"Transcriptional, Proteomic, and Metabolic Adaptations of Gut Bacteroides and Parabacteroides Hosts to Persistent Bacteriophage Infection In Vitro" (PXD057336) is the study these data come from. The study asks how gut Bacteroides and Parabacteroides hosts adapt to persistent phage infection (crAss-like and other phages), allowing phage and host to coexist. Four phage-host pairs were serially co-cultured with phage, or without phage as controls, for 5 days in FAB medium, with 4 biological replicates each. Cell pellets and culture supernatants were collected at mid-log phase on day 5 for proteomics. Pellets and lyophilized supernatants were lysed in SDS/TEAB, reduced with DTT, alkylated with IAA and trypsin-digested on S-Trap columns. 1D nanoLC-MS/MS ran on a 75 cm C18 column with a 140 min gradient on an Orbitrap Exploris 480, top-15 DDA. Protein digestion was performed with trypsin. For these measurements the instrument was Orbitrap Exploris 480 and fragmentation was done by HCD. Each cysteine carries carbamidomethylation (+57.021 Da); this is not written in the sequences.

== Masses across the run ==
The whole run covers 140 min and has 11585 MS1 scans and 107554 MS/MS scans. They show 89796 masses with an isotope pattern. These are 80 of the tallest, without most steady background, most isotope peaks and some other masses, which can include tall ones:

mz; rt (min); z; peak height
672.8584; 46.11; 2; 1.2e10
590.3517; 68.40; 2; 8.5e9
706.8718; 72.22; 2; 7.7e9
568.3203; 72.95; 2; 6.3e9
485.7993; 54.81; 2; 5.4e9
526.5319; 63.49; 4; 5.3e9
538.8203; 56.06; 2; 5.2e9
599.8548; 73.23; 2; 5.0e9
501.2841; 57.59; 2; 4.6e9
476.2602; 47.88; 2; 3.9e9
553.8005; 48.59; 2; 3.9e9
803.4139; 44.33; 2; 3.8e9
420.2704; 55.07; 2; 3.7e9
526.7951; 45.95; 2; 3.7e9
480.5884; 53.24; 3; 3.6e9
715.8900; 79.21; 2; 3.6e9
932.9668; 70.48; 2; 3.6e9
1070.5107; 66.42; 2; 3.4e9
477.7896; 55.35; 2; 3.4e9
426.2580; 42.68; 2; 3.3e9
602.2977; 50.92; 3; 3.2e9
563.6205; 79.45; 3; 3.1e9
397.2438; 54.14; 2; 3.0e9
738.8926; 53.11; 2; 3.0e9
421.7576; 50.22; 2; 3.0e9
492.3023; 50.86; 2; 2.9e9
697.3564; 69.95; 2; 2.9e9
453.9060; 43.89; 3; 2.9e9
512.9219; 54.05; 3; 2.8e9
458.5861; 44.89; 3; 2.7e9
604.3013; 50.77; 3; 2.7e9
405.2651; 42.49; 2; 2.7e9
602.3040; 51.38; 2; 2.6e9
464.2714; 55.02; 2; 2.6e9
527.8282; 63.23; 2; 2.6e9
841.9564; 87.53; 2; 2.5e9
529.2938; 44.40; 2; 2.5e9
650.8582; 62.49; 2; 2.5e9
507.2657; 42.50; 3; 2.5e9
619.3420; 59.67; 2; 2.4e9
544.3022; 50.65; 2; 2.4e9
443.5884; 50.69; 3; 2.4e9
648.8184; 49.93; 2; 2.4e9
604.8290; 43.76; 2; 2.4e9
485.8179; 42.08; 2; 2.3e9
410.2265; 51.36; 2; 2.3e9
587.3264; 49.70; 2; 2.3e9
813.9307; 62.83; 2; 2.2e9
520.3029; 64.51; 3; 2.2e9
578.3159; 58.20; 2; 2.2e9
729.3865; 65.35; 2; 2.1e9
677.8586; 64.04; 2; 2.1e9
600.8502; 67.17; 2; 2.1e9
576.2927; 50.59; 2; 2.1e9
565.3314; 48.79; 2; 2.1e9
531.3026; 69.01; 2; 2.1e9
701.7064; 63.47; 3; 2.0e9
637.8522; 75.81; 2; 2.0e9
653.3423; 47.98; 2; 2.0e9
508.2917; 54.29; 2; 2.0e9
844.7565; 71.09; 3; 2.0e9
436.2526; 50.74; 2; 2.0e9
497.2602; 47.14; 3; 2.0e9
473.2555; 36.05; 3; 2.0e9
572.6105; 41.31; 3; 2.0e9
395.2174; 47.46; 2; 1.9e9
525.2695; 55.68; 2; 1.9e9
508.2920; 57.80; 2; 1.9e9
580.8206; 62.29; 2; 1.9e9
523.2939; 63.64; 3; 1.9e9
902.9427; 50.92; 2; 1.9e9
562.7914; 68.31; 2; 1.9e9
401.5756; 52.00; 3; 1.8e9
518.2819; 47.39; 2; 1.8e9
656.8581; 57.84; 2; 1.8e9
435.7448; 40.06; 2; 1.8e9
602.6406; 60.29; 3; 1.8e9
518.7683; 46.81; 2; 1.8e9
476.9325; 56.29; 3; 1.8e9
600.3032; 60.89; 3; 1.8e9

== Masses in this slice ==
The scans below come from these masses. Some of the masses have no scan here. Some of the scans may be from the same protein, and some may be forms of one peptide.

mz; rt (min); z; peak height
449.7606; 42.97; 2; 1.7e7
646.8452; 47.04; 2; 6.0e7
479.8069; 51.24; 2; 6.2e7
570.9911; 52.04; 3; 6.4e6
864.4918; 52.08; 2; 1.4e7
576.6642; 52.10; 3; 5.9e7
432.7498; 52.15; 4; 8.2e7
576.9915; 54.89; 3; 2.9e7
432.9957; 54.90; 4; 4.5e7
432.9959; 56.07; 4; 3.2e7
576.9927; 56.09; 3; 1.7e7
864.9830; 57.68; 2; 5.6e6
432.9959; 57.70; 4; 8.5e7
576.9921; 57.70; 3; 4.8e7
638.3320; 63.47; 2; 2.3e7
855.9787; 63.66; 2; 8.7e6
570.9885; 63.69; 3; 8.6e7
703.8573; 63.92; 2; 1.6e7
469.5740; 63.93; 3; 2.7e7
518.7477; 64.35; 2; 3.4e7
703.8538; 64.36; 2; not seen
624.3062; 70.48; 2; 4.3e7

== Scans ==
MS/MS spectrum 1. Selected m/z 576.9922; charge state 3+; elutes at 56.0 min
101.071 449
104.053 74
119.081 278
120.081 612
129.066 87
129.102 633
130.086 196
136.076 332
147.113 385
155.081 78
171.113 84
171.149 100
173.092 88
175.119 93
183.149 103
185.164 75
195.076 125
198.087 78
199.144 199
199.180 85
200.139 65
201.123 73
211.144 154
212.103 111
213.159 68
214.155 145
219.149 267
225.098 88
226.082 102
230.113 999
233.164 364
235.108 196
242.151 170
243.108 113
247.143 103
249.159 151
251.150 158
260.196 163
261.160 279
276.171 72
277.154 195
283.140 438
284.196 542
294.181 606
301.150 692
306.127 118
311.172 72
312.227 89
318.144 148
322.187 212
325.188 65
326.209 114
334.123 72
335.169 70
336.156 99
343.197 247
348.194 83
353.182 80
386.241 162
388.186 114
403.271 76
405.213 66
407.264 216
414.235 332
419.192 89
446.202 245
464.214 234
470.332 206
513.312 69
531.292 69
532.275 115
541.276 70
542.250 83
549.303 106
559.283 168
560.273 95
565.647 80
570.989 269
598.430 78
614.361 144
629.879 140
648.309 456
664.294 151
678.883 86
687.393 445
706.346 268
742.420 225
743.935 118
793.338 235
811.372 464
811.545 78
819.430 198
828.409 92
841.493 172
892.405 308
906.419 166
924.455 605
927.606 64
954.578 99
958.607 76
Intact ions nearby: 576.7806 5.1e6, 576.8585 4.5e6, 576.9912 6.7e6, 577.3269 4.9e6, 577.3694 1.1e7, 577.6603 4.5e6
Ranking:
1. QNIN(+0.98)GDKFNVKPILK (0.95)
Source protein: ATPase (DWX27_05525, A0A3E4L0T1, Bacteroides intestinalis)
Peaks accounted for: 101.071 a(1) | 120.081 imm(F) | 129.102 y(1)-H2O | 130.086 y(1)-NH3 | 147.113 y(1) | 225.098 b(2)-H2O | 226.082 b(2)-NH3 | 243.108 b(2) | 260.196 y(2) | 470.332 y(4) | 570.989 precursor-H2O+++ | 598.430 y(5) | 629.879 y(11)++ | 678.883 y(12)-NH3++ | 687.393 y(12)++ | 743.935 y(13)++ | 811.545 y(7) | 958.607 y(8)

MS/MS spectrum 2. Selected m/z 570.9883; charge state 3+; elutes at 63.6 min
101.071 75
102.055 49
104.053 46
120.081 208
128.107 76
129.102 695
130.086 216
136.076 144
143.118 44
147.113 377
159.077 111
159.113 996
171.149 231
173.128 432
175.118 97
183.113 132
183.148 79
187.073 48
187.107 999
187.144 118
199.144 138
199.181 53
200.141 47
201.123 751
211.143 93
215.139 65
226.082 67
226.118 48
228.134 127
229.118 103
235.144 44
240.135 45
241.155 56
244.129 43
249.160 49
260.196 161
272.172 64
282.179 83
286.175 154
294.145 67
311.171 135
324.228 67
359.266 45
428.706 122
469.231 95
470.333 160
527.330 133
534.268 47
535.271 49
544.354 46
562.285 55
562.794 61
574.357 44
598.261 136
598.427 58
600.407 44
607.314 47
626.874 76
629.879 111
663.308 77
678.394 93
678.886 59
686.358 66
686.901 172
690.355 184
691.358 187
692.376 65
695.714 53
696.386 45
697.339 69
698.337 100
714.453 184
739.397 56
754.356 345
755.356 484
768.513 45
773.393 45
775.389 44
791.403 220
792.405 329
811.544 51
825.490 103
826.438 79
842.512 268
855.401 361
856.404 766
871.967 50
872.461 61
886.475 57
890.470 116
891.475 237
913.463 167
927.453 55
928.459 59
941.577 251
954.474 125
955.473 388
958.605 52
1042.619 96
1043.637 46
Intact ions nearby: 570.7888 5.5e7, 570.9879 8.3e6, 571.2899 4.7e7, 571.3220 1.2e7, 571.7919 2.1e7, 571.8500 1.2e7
Against scan 1, the neutral mass is about 18.01 Da lighter. The peaks in common include that scan's y(1), y(2), y(4), y(5), y(7), y(8) and y(11)++.
Ranking:
1. (-17.03)-QNINGDKFNVKPILK (0.90)
Source protein: ATPase (DWX27_05525, A0A3E4L0T1, Bacteroides intestinalis)
Peaks accounted for: 101.071 imm(Q) | 120.081 imm(F) | 129.102 y(1)-H2O | 130.086 y(1)-NH3 | 147.113 y(1) | 187.144 y(3)++ | 226.082 b(2) | 260.196 y(2) | 311.171 a(3) | 470.333 y(4) | 598.427 y(5) | 629.879 y(11)++ | 686.901 y(12)++ | 811.544 y(7) | 941.577 y(8)-NH3 | 958.605 y(8)
Another precursor seems to contribute: SVVTGVEM(+15.99)FR (2+, m/z 570.79): 175.118 y(1) | 187.107 b(2) | 286.175 b(3) | 598.261 y(4) | 754.356 y(6) | 855.401 y(7) | 954.474 y(8)

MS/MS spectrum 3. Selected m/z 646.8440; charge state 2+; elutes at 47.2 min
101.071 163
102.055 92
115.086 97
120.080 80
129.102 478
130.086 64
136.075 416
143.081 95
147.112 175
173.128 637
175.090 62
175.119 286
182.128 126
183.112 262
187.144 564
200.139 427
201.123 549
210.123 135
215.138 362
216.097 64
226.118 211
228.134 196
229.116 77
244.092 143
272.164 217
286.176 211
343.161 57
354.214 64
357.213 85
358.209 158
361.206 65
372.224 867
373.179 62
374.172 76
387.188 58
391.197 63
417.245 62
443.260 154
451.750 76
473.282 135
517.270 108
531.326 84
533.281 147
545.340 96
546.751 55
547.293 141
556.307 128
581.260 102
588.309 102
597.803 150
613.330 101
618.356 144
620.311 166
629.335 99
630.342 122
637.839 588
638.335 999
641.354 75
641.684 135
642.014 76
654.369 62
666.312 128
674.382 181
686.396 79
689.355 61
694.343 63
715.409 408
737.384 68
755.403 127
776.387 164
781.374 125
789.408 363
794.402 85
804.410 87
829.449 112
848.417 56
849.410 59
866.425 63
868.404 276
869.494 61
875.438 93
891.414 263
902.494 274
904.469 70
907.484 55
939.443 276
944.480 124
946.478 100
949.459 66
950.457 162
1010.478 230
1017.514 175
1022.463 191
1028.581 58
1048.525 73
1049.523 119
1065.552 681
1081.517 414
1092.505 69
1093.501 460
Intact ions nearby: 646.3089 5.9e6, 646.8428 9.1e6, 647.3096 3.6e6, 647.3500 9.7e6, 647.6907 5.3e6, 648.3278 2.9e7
Ranking:
1. QVYLDEKIER (0.99)
Source protein: ATPase (DWX27_05525, A0A3E4L0T1, Bacteroides intestinalis)
Peaks accounted for: 101.071 a(1) | 102.055 imm(E) | 136.075 imm(Y) | 175.119 y(1) | 200.139 a(2) | 210.123 b(2)-H2O | 228.134 b(2) | 374.172 b(3)-NH3 | 391.197 b(3) | 417.245 y(3) | 451.750 y(7)++ | 533.281 y(8)++ | 545.340 y(4) | 637.839 precursor-H2O++ | 638.335 precursor-NH3++ | 674.382 y(5) | 789.408 y(6) | 902.494 y(7) | 1048.525 y(8)-NH3 | 1065.552 y(8)
Another precursor seems to contribute: VTADLKGADFEK (2+, m/z 647.34): 147.112 y(1) | 201.123 b(2) | 387.188 b(4) | 666.312 y(6) | 794.402 y(7) | 907.484 y(8)

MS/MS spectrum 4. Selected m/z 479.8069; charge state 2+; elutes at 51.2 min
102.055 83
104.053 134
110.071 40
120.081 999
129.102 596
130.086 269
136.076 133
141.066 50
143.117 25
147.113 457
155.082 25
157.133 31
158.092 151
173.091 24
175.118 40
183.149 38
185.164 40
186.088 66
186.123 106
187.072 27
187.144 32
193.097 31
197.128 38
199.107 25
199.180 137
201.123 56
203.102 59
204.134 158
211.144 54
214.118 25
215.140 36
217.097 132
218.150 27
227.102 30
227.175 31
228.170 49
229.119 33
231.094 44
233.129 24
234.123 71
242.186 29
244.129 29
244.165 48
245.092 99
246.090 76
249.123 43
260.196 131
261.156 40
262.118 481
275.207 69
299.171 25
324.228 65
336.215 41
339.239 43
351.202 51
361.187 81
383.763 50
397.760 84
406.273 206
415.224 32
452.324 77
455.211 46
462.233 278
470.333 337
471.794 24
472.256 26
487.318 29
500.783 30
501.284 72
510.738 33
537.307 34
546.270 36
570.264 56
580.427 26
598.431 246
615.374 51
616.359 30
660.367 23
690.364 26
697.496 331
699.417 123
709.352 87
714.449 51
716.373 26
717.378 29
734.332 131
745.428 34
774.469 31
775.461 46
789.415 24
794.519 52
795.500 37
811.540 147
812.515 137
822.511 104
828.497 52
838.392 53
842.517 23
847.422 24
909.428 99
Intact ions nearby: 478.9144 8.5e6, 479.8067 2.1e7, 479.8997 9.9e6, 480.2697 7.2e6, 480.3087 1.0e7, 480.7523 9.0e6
Relative to scan 2, this peptide measures about 752.34 Da lighter. The peaks in common include that scan's y(1), y(2), y(4), y(5) and y(7).
Ranking:
1. FNVKPILK (0.99)
Source protein: ATPase (DWX27_05525, A0A3E4L0T1, Bacteroides intestinalis)
Peaks accounted for: 120.081 imm(F) | 129.102 y(1)-H2O | 130.086 y(1)-NH3 | 147.113 y(1) | 183.149 PI-CO internal | 186.123 NV-CO internal | 199.180 IL-CO internal | 211.144 PI internal | 214.118 NV internal | 227.175 IL internal | 228.170 VK internal | 234.123 a(2) | 242.186 y(2)-H2O | 245.092 b(2)-NH3 | 260.196 y(2) | 262.118 b(2) | 324.228 PIL internal | 339.239 KPI internal | 361.187 b(3) | 397.760 y(7)-NH3++ | 406.273 y(7)++ | 452.324 y(4)-H2O | 470.333 y(4) | 472.256 b(4)-NH3 | 598.431 y(5) | 697.496 y(6) | 699.417 b(6) | 794.519 y(7)-NH3 | 811.540 y(7)

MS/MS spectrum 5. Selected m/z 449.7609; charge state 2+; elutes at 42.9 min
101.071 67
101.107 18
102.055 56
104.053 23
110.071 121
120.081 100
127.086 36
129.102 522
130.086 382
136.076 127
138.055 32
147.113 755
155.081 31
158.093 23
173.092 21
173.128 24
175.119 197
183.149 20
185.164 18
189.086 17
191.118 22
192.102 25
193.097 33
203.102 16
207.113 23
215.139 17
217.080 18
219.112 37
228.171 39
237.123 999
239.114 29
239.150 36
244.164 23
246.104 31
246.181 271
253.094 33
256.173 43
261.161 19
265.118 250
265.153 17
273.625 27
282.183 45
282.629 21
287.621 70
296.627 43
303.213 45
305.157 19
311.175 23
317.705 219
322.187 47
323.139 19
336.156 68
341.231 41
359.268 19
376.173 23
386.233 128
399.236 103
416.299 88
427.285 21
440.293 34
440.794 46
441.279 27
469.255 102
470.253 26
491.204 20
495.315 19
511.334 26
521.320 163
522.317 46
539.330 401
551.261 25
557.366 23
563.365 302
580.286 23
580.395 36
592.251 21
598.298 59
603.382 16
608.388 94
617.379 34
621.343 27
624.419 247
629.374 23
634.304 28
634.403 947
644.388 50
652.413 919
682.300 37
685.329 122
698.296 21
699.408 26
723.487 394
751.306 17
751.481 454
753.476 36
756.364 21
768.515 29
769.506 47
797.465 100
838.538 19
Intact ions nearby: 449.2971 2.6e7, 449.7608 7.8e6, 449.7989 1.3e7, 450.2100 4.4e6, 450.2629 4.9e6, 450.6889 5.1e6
Ranking:
1. TYAFIKR (0.99)
Source protein: ATPase (DWX27_05525, A0A3E4L0T1, Bacteroides intestinalis)
Peaks accounted for: 101.107 imm(K) | 120.081 imm(F) | 136.076 imm(Y) | 158.093 y(1)-NH3 | 175.119 y(1) | 237.123 a(2) | 265.118 b(2) | 303.213 y(2) | 317.705 y(5)++ | 336.156 b(3) | 399.236 y(6)++ | 416.299 y(3) | 563.365 y(4) | 617.379 y(5)-NH3 | 634.403 y(5) | 797.465 y(6)
Another precursor seems to contribute: THHDTASEFFR (3+, m/z 449.87): 239.114 b(2) | 322.187 y(2) | 376.173 b(3) | 469.255 y(3) | 598.298 y(4) | 685.329 y(5) | 756.364 y(6)

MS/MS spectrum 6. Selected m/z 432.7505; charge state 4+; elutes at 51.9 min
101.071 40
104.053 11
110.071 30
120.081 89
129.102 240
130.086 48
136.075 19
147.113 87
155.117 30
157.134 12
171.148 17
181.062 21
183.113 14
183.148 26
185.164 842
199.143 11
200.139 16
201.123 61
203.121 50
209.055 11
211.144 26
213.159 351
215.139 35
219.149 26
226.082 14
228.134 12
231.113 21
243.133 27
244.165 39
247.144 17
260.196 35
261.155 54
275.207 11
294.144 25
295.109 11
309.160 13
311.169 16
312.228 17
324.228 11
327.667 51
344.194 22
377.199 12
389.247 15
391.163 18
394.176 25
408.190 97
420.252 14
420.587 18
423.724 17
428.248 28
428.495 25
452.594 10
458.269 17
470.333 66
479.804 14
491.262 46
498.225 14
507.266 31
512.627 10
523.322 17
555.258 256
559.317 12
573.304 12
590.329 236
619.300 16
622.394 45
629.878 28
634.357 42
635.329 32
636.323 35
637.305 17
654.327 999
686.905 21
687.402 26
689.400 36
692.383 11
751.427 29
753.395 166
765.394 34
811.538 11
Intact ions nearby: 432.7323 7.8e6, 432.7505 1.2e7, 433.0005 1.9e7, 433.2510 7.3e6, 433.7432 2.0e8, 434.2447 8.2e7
Compared with scan 1, the neutral mass is about 0.98 Da lighter. The peaks in common include scan 1's y(1), y(2), y(4), y(7) and y(11)++. Moved by the same mass, divided by the ion's charge: scan 1's y(12)++ to 686.905.
Ranking:
1. QNINGDKFNVKPILK (0.90)
Source protein: ATPase (DWX27_05525, A0A3E4L0T1, Bacteroides intestinalis)
Peaks accounted for: 101.071 a(1) | 120.081 imm(F) | 129.102 y(1)-H2O | 130.086 y(1)-NH3 | 147.113 y(1) | 226.082 b(2)-NH3 | 260.196 y(2) | 420.252 y(11)+++ | 420.587 y(11)+++ iso1 | 428.248 precursor-H2O++++ | 428.495 precursor-NH3++++ | 458.269 y(12)+++ | 470.333 y(4) | 479.804 y(8)++ | 629.878 y(11)++ | 686.905 y(12)++ | 687.402 y(12)++ iso1 | 811.538 y(7)
Another precursor seems to contribute: LVVFM(+15.99)NK (2+, m/z 433.74): 213.159 b(2) | 261.155 y(2) | 312.228 b(3) | 408.190 y(3) | 555.258 y(4) | 654.327 y(5) | 753.395 y(6)

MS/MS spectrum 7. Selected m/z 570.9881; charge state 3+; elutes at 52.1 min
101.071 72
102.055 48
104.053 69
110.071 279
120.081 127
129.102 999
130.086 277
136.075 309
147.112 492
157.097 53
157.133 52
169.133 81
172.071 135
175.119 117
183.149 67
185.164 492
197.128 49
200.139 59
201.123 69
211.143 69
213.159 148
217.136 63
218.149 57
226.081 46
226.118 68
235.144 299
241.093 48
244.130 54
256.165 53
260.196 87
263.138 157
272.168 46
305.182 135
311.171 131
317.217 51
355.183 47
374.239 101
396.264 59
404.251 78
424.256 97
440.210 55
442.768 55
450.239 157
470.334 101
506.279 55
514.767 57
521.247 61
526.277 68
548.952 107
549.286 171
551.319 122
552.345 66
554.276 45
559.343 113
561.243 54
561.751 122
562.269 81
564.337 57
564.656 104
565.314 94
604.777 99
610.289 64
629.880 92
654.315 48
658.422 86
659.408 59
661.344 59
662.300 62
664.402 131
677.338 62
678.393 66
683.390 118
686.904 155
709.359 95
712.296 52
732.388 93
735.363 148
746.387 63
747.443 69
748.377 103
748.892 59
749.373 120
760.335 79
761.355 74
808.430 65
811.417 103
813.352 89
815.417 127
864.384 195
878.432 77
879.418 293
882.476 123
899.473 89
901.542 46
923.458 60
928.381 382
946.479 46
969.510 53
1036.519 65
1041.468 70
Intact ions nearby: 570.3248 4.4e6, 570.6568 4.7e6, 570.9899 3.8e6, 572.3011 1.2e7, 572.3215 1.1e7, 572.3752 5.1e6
The same precursor as scan 2, but 12 min earlier. The peaks in common include scan 2's b(2), y(1), y(2), y(4), y(11)++ and y(12)++.
Ranking:
1. (-17.03)-QNINGDKFNVKPILK (0.90)
Source protein: ATPase (DWX27_05525, A0A3E4L0T1, Bacteroides intestinalis)
Peaks accounted for: 101.071 imm(Q) | 120.081 imm(F) | 129.102 y(1)-H2O | 130.086 y(1)-NH3 | 147.112 y(1) | 226.081 b(2) | 260.196 y(2) | 311.171 a(3) | 470.334 y(4) | 565.314 precursor-NH3+++ | 629.880 y(11)++ | 678.393 y(12)-NH3++ | 686.904 y(12)++
Another precursor seems to contribute: NGSAM(+15.99)LFVSAK (2+, m/z 570.79): 172.071 b(2) | 218.149 y(2) | 305.182 y(3) | 404.251 y(4) | 551.319 y(5) | 664.402 y(6) | 882.476 y(8) | 969.510 y(9)

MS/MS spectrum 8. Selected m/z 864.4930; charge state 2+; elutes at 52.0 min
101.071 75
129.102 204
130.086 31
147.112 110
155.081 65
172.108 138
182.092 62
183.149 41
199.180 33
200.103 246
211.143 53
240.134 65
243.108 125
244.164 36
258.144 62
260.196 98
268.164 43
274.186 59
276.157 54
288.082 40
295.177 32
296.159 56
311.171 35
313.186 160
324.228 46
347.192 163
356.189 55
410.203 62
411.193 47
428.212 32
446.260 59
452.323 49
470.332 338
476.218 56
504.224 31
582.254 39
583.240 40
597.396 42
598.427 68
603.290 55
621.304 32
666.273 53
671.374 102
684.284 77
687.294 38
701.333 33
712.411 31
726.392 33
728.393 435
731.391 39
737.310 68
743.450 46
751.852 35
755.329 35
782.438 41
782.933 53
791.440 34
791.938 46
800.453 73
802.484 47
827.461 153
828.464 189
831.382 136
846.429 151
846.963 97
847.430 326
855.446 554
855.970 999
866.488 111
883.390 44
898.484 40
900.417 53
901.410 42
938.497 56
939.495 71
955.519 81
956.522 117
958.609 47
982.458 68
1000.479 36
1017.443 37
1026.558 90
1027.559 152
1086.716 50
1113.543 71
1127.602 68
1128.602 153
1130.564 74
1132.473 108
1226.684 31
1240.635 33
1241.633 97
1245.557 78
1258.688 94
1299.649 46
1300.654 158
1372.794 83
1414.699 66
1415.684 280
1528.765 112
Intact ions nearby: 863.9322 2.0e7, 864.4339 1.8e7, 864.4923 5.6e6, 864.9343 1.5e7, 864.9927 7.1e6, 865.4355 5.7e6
The same neutral mass as scan 6, in a different charge state and at about the same time. Shared peaks include that scan's y(1), y(2) and y(4).
Ranking:
1. QNINGDKFNVKPILK (0.99)
Source protein: ATPase (DWX27_05525, A0A3E4L0T1, Bacteroides intestinalis)
Peaks accounted for: 101.071 a(1) | 129.102 y(1)-H2O | 130.086 y(1)-NH3 | 147.112 y(1) | 243.108 b(2) | 260.196 y(2) | 324.228 PIL internal | 356.189 b(3) | 452.323 y(4)-H2O | 470.332 y(4) | 598.427 y(5) | 726.392 b(13)-NH3++ | 743.450 y(13)++ | 782.438 b(14)-H2O++ | 782.933 b(14)-NH3++ | 791.440 b(14)++ | 791.938 b(14)++ iso1 | 800.453 y(14)++ | 855.970 precursor-NH3++ | 900.417 b(8)-NH3 | 958.609 y(8) | 1113.543 b(10)-NH3 | 1130.564 b(10) | 1240.635 b(11)-H2O | 1241.633 b(11)-NH3 | 1372.794 y(12)
Another precursor seems to contribute: QAIDGDTAQVGPQVAEK (2+, m/z 863.93): 200.103 b(2) | 276.157 y(2) | 313.186 b(3) | 347.192 y(3) | 428.212 b(4) | 446.260 y(4) | 671.374 y(6) | 728.393 y(7) | 827.461 y(8) | 955.519 y(9) | 1026.558 y(10) | 1127.602 y(11) | 1299.649 y(13)

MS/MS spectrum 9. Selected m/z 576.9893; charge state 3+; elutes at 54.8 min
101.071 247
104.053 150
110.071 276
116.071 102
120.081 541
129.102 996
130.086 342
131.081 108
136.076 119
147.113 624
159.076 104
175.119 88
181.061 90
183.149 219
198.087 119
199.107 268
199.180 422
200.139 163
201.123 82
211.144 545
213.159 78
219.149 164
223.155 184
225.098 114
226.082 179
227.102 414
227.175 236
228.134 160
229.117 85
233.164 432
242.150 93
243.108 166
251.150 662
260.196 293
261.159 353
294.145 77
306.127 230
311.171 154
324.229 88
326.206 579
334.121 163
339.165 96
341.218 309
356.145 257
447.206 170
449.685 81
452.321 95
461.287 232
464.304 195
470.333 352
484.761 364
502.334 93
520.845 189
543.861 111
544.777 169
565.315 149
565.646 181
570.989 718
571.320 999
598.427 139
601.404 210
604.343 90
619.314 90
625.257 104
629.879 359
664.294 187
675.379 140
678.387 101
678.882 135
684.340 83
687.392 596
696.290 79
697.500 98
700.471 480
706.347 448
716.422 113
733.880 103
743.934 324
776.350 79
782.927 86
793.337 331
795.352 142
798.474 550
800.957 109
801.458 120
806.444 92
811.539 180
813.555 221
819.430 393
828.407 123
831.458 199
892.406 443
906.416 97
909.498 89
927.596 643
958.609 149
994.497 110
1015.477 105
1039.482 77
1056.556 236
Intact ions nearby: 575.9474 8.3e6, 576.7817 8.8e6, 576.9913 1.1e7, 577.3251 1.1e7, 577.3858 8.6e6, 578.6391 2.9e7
The same precursor as scan 1. The peaks in common include that scan's y(2), y(4), y(5), y(7), y(8), y(11)++, y(12)++ and y(13)++.
Ranking:
1. QNIN(+0.98)GDKFNVKPILK (0.99)
Source protein: ATPase (DWX27_05525, A0A3E4L0T1, Bacteroides intestinalis)
Peaks accounted for: 101.071 a(1) | 120.081 imm(F) | 129.102 y(1)-H2O | 130.086 y(1)-NH3 | 147.113 y(1) | 225.098 b(2)-H2O | 226.082 b(2)-NH3 | 243.108 b(2) | 260.196 y(2) | 324.229 PIL internal | 339.165 b(3)-NH3 | 452.321 y(4)-H2O | 470.333 y(4) | 570.989 precursor-H2O+++ | 571.320 precursor-NH3+++ | 598.427 y(5) | 625.257 b(6)-H2O | 629.879 y(11)++ | 678.387 y(12)-H2O++ | 678.882 y(12)-NH3++ | 687.392 y(12)++ | 697.500 y(6) | 743.934 y(13)++ | 782.927 b(14)-H2O++ | 800.957 y(14)++ | 801.458 y(14)++ iso1 | 811.539 y(7) | 958.609 y(8)

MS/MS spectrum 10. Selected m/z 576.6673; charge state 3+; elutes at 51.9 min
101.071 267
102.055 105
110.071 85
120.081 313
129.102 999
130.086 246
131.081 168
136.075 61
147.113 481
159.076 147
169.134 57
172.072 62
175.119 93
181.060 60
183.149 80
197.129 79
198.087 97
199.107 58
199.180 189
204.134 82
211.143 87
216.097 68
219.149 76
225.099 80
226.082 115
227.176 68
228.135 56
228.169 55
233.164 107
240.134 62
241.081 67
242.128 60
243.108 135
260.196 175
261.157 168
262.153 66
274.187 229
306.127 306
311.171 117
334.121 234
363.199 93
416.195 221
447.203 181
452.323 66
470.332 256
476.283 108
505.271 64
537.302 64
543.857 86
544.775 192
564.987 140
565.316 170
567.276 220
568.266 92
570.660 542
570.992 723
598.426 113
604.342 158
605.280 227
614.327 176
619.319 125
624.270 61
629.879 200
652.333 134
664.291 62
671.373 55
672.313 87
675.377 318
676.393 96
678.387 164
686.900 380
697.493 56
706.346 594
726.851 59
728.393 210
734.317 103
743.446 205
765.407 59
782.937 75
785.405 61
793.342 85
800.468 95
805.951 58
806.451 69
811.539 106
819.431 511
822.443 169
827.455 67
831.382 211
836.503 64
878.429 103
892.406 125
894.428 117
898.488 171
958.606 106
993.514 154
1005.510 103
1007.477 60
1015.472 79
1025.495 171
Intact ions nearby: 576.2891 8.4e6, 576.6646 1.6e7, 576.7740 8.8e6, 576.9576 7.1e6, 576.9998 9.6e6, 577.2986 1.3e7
Same neutral mass as scan 6, at another charge and at about the same time. Shared peaks include scan 6's y(1), y(2), y(4), y(7), y(11)++ and y(12)++.
Ranking:
1. QNINGDKFNVKPILK (0.99)
Source protein: ATPase (DWX27_05525, A0A3E4L0T1, Bacteroides intestinalis)
Peaks accounted for: 101.071 a(1) | 120.081 imm(F) | 129.102 y(1)-H2O | 130.086 y(1)-NH3 | 147.113 y(1) | 225.099 b(2)-H2O | 226.082 b(2)-NH3 | 243.108 b(2) | 260.196 y(2) | 452.323 y(4)-H2O | 470.332 y(4) | 543.857 y(9)++ | 570.660 precursor-H2O+++ | 570.992 precursor-NH3+++ | 598.426 y(5) | 624.270 b(6)-H2O | 629.879 y(11)++ | 678.387 y(12)-NH3++ | 686.900 y(12)++ | 697.493 y(6) | 743.446 y(13)++ | 800.468 y(14)++ | 811.539 y(7) | 958.606 y(8)
Another precursor seems to contribute: SAGNFAQLTSR (2+, m/z 576.29): 159.076 b(2) | 175.119 y(1) | 216.097 b(3) | 363.199 y(3) | 476.283 y(4) | 604.342 y(5) | 675.377 y(6) | 822.443 y(7) | 993.514 y(9)

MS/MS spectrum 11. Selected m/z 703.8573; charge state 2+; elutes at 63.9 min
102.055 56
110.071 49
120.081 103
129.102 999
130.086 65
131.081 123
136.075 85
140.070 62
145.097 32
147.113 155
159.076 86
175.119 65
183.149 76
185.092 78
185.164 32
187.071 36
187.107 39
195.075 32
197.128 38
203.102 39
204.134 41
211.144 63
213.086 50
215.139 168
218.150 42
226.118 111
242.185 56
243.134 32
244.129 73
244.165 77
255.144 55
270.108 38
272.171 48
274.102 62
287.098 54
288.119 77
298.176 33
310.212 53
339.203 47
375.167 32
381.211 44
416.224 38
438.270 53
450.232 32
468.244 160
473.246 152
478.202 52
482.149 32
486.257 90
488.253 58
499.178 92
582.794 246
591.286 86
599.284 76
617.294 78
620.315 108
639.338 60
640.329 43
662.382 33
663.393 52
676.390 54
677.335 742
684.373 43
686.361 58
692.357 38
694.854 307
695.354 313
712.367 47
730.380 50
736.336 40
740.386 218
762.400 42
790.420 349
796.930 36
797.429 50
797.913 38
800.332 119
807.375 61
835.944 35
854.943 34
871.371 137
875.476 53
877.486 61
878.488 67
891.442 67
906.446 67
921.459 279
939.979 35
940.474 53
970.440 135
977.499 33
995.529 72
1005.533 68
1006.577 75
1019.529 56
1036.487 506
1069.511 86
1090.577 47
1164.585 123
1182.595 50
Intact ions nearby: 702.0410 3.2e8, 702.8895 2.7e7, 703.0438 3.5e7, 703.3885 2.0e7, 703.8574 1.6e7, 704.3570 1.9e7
Ranking:
1. ELKDMIGFGGSPR (0.99)
Source protein: ATPase (DWX27_05525, A0A3E4L0T1, Bacteroides intestinalis)
Peaks accounted for: 102.055 a(1) | 120.081 imm(F) | 175.119 y(1) | 185.092 SP internal | 215.139 a(2) | 242.185 LK internal | 243.134 b(2) | 244.129 KD internal | 255.144 y(2)-NH3 | 272.171 y(2) | 375.167 KDM internal | 416.224 y(4) | 468.244 b(4)-H2O | 473.246 y(5) | 486.257 b(4) | 488.253 LKDM internal | 582.794 y(11)++ | 599.284 b(5)-H2O | 617.294 b(5) | 620.315 y(6) | 639.338 y(12)++ | 677.335 y(7) | 694.854 precursor-H2O++ | 695.354 precursor-H2O++ iso1 | 712.367 b(6)-H2O | 730.380 b(6) | 790.420 y(8) | 921.459 y(9) | 1036.487 y(10) | 1164.585 y(11)
Another precursor seems to contribute: GAPIVVAGGYGM(+15.99)GSR (2+, m/z 704.35): 226.118 b(3) | 339.203 b(4) | 438.270 b(5) | 800.332 y(8) | 871.371 y(9) | 970.440 y(10) | 1069.511 y(11) | 1182.595 y(12)

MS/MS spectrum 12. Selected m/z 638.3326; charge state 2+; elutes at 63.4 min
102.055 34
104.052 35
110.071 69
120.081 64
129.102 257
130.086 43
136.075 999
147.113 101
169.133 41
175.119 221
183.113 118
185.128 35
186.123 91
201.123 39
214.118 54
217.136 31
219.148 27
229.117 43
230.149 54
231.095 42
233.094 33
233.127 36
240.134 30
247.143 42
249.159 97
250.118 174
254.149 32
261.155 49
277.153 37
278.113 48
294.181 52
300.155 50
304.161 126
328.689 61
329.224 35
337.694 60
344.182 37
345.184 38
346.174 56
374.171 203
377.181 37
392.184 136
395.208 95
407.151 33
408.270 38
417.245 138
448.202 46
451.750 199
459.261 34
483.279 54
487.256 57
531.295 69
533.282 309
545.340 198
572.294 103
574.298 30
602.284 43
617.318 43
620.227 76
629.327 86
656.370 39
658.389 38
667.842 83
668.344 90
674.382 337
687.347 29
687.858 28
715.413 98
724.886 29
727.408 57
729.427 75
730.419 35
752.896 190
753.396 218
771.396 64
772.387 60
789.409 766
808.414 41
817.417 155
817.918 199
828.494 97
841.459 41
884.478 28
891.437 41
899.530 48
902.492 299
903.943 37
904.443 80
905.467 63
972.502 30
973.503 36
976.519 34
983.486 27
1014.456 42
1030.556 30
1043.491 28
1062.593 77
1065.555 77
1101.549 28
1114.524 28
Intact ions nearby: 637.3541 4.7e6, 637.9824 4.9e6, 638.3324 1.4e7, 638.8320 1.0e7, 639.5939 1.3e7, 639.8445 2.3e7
Compared with scan 3, this peptide measures about 17.02 Da lighter. Shared peaks include scan 3's y(3), y(4), y(5), y(6), y(7), y(7)++, y(8) and y(8)++. Moved by the same mass: that scan's b(3) to 374.171.
Ranking:
1. (-17.03)-QVYLDEKIER (0.99)
Source protein: ATPase (DWX27_05525, A0A3E4L0T1, Bacteroides intestinalis)
Peaks accounted for: 102.055 imm(E) | 136.075 imm(Y) | 175.119 y(1) | 183.113 a(2) | 201.123 LD-CO internal | 229.117 LD internal | 249.159 YL-CO internal | 277.153 YL internal | 304.161 y(2) | 328.689 y(5)-H2O++ | 337.694 y(5)++ | 346.174 a(3) | 374.171 b(3) | 392.184 YLD internal | 395.208 y(6)++ | 417.245 y(3) | 451.750 y(7)++ | 459.261 a(4) | 487.256 b(4) | 533.282 y(8)++ | 545.340 y(4) | 574.298 y(9)-NH3++ | 602.284 b(5) | 629.327 precursor-H2O++ | 656.370 y(5)-H2O | 674.382 y(5) | 771.396 y(6)-H2O | 772.387 y(6)-NH3 | 789.409 y(6) | 884.478 y(7)-H2O | 902.492 y(7) | 972.502 b(8) | 973.503 b(8) iso1 | 1065.555 y(8) | 1101.549 b(9)
Another precursor seems to contribute: NVYAIGPTATIR (2+, m/z 638.36): 214.118 b(2) | 377.181 b(3) | 658.389 y(6) | 715.413 y(7) | 828.494 y(8) | 899.530 y(9) | 1062.593 y(10)

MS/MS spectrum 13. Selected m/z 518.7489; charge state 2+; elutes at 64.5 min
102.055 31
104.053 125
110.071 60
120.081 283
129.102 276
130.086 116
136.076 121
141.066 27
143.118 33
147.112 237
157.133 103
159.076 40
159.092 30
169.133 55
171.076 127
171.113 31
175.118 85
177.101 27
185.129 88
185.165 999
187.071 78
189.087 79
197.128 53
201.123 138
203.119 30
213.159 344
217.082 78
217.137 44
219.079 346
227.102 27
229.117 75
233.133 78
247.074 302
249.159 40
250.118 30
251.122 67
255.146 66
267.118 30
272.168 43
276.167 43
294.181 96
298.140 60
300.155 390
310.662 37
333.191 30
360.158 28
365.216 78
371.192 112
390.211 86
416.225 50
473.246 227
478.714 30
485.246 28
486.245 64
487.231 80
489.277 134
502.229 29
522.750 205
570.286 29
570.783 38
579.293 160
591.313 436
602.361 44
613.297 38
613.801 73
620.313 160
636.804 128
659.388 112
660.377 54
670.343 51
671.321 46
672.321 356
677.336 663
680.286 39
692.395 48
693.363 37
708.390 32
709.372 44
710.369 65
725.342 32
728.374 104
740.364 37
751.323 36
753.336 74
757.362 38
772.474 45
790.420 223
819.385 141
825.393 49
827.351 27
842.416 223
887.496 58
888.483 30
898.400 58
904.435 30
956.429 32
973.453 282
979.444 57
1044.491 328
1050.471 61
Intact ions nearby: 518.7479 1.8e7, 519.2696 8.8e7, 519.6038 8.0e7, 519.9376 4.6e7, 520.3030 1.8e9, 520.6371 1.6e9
Against scan 11, the neutral mass is about 370.22 Da lighter. Recurring here: that scan's y(1), y(2), y(4), y(5), y(6), y(7) and y(8). Shifted by that mass: that scan's b(5) to 247.074 (b(2) here), b(6) to 360.158 (b(3) here).
Ranking:
1. DMIGFGGSPR (0.99)
Source protein: ATPase (DWX27_05525, A0A3E4L0T1, Bacteroides intestinalis)
Peaks accounted for: 104.053 imm(M) | 120.081 imm(F) | 175.118 y(1) | 219.079 a(2) | 247.074 b(2) | 255.146 y(2)-NH3 | 272.168 y(2) | 310.662 y(6)++ | 360.158 b(3) | 416.225 y(4) | 473.246 y(5) | 620.313 y(6) | 677.336 y(7) | 790.420 y(8) | 904.435 y(9)-NH3
Another precursor seems to contribute: VLADLAMNHPEAFK (3+, m/z 519.27): 147.112 y(1) | 213.159 b(2) | 294.181 y(2) | 365.216 y(3) | 591.313 y(5) | 728.374 y(6) | 842.416 y(7) | 973.453 y(8) | 1044.491 y(9)

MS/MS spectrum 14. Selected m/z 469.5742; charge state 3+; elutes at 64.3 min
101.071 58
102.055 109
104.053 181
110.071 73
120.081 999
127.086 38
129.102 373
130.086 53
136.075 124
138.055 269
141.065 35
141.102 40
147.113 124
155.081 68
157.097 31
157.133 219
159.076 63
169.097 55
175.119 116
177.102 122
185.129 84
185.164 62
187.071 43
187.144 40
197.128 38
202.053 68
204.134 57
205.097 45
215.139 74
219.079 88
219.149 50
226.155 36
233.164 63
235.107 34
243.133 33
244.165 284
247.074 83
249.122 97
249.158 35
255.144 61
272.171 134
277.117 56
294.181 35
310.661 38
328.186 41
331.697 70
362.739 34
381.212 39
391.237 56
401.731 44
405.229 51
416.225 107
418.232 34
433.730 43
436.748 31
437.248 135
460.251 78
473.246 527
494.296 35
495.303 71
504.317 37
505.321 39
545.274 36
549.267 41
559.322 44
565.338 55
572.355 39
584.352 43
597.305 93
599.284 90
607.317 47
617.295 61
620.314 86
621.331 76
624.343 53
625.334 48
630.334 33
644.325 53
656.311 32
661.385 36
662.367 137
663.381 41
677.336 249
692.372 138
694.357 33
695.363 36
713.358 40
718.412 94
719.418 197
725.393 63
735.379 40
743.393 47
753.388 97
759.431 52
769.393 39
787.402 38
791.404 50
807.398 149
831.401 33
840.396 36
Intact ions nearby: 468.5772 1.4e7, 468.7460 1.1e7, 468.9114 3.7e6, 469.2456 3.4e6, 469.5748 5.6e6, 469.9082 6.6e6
The same neutral mass as scan 11, at another charge and at about the same time. The peaks in common include scan 11's b(2), b(5), y(1), y(2), y(4), y(5), y(6) and y(7).
Ranking:
1. ELKDMIGFGGSPR (0.99)
Source protein: ATPase (DWX27_05525, A0A3E4L0T1, Bacteroides intestinalis)
Peaks accounted for: 102.055 a(1) | 104.053 imm(M) | 120.081 imm(F) | 175.119 y(1) | 215.139 a(2) | 243.133 b(2) | 255.144 y(2)-NH3 | 272.171 y(2) | 310.661 y(6)++ | 416.225 y(4) | 473.246 y(5) | 599.284 b(5)-H2O | 617.295 b(5) | 620.314 y(6) | 630.334 y(12)-H2O++ | 677.336 y(7) | 713.358 b(6)-NH3 | 769.393 b(7)-H2O | 787.402 b(7)
Another precursor seems to contribute: GETLKDVPAISFK (3+, m/z 468.93): 147.113 y(1) | 187.071 b(2) | 294.181 y(2) | 381.212 y(3) | 494.296 y(4) | 565.338 y(5) | 644.325 b(6) | 743.393 b(7)

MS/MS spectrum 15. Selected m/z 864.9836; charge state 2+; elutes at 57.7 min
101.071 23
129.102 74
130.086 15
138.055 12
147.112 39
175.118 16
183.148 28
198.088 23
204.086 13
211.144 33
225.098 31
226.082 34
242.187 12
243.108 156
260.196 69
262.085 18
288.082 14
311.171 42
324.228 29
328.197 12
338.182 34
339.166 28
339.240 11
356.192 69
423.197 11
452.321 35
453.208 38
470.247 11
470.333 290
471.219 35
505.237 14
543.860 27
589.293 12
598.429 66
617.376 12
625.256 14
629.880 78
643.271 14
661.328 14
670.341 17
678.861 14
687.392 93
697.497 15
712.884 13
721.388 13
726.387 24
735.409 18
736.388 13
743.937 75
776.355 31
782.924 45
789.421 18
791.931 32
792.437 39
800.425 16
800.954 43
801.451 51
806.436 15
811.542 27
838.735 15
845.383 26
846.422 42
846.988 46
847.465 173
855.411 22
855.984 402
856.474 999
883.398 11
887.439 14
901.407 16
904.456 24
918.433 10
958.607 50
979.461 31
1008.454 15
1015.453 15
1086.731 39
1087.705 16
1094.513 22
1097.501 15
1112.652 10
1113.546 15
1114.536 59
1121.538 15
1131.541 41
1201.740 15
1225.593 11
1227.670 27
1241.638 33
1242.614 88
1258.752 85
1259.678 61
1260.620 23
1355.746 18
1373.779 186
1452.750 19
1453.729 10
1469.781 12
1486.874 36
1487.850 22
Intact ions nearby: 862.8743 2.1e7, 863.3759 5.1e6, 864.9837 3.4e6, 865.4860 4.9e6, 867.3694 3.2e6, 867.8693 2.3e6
Same neutral mass as scan 1, in a different charge state, but 2 min later. Recurring here: that scan's y(2), y(4), y(5), y(7), y(8), y(11)++, y(12)++ and y(13)++.
Ranking:
1. QNIN(+0.98)GDKFNVKPILK (0.99)
Source protein: ATPase (DWX27_05525, A0A3E4L0T1, Bacteroides intestinalis)
Peaks accounted for: 101.071 a(1) | 129.102 y(1)-H2O | 130.086 y(1)-NH3 | 147.112 y(1) | 183.148 PI-CO internal | 211.144 PI internal | 225.098 b(2)-H2O | 226.082 b(2)-NH3 | 242.187 y(2)-H2O | 243.108 b(2) | 260.196 y(2) | 288.082 N(+0.98)GD internal | 324.228 PIL internal | 328.197 a(3) | 338.182 b(3)-H2O | 339.166 b(3)-NH3 | 339.240 KPI internal | 356.192 b(3) | 452.321 y(4)-H2O | 453.208 b(4)-H2O | 470.333 y(4) | 471.219 b(4) | 505.237 DKFN internal | 543.860 y(9)++ | 598.429 y(5) | 625.256 b(6)-H2O | 629.880 y(11)++ | 643.271 b(6) | 670.341 b(12)-NH3++ | 687.392 y(12)++ | 697.497 y(6) | 726.387 b(13)-H2O++ | 743.937 y(13)++ | 782.924 b(14)-H2O++ | 791.931 b(14)++ | 792.437 y(14)-NH3++ | 800.954 y(14)++ | 801.451 y(14)++ iso1 | 811.542 y(7) | 855.984 precursor-H2O++ | 856.474 precursor-NH3++ | 901.407 b(8)-NH3 | 918.433 b(8) | 958.607 y(8) | 1015.453 b(9)-NH3 | 1113.546 b(10)-H2O | 1131.541 b(10) | 1201.740 y(10) | 1241.638 b(11)-H2O | 1242.614 b(11)-NH3 | 1258.752 y(11) | 1373.779 y(12) | 1452.750 b(13)-NH3 | 1469.781 b(13) | 1486.874 y(13)

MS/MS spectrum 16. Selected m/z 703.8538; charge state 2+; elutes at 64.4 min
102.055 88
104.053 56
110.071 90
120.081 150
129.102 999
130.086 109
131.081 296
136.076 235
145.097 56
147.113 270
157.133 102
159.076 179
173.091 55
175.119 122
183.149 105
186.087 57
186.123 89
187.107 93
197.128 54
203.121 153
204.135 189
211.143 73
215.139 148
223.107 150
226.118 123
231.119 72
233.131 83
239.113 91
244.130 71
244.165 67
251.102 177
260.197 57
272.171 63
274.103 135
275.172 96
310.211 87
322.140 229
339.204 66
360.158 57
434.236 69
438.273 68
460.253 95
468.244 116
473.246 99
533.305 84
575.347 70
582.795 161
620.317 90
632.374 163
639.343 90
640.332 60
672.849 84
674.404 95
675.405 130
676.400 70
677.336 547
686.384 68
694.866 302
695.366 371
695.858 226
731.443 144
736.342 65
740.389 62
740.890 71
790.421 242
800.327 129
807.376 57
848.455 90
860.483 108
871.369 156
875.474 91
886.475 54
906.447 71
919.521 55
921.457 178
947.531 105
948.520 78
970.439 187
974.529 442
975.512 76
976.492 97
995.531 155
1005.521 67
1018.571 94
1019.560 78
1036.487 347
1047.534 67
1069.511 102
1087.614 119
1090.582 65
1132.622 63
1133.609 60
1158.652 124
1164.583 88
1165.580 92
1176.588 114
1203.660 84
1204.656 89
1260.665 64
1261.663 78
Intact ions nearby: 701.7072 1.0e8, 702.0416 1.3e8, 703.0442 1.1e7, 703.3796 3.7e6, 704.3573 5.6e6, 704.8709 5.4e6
The same precursor as scan 11 and at about the same time. The peaks in common include scan 11's y(6), y(7), y(8), y(9), y(10), y(11), y(11)++ and y(12)++.
Ranking:
1. ELKDMIGFGGSPR (0.90)
Source protein: ATPase (DWX27_05525, A0A3E4L0T1, Bacteroides intestinalis)
Peaks accounted for: 102.055 a(1) | 104.053 imm(M) | 120.081 imm(F) | 175.119 y(1) | 215.139 a(2) | 272.171 y(2) | 360.158 DMI internal | 468.244 b(4)-H2O | 473.246 y(5) | 582.795 y(11)++ | 620.317 y(6) | 639.343 y(12)++ | 677.336 y(7) | 790.421 y(8) | 921.457 y(9) | 1036.487 y(10) | 1164.583 y(11) | 1165.580 y(11) iso1

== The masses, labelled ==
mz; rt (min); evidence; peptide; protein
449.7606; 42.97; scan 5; TYAFIKR; ATPase (A0A3E4L0T1)
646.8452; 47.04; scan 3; QVYLDEKIER; ATPase (A0A3E4L0T1)
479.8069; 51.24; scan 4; FNVKPILK; ATPase (A0A3E4L0T1)
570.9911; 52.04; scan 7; (-17.03)-QNINGDKFNVKPILK; ATPase (A0A3E4L0T1)
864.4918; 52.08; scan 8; QNINGDKFNVKPILK; ATPase (A0A3E4L0T1)
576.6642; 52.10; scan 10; QNINGDKFNVKPILK; ATPase (A0A3E4L0T1)
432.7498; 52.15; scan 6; QNINGDKFNVKPILK; ATPase (A0A3E4L0T1)
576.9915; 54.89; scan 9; QNIN(+0.98)GDKFNVKPILK; ATPase (A0A3E4L0T1)
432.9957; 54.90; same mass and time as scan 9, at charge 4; QNIN(+0.98)GDKFNVKPILK; ATPase (A0A3E4L0T1)
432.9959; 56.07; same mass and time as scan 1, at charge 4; QNIN(+0.98)GDKFNVKPILK; ATPase (A0A3E4L0T1)
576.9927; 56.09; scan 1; QNIN(+0.98)GDKFNVKPILK; ATPase (A0A3E4L0T1)
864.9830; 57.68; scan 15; QNIN(+0.98)GDKFNVKPILK; ATPase (A0A3E4L0T1)
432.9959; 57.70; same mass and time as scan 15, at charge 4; QNIN(+0.98)GDKFNVKPILK; ATPase (A0A3E4L0T1)
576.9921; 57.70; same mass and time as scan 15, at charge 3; QNIN(+0.98)GDKFNVKPILK; ATPase (A0A3E4L0T1)
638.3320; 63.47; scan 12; (-17.03)-QVYLDEKIER; ATPase (A0A3E4L0T1)
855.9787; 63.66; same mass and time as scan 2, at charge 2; (-17.03)-QNINGDKFNVKPILK; ATPase (A0A3E4L0T1)
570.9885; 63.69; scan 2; (-17.03)-QNINGDKFNVKPILK; ATPase (A0A3E4L0T1)
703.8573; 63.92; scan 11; ELKDMIGFGGSPR; ATPase (A0A3E4L0T1)
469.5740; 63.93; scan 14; ELKDMIGFGGSPR; ATPase (A0A3E4L0T1)
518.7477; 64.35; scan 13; DMIGFGGSPR; ATPase (A0A3E4L0T1)
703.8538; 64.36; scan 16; ELKDMIGFGGSPR; ATPase (A0A3E4L0T1)
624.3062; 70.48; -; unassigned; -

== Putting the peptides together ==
- Scans 1, 2, 3, 4, 5, 6, 7, 8, 9, 10, 11, 12, 13, 14, 15 and 16: 6 peptides of ATPase (DWX27_05525, A0A3E4L0T1, Bacteroides intestinalis). These scans cover residues 199-213, 226-235, 254-266 and 277-283 of its 331 residues.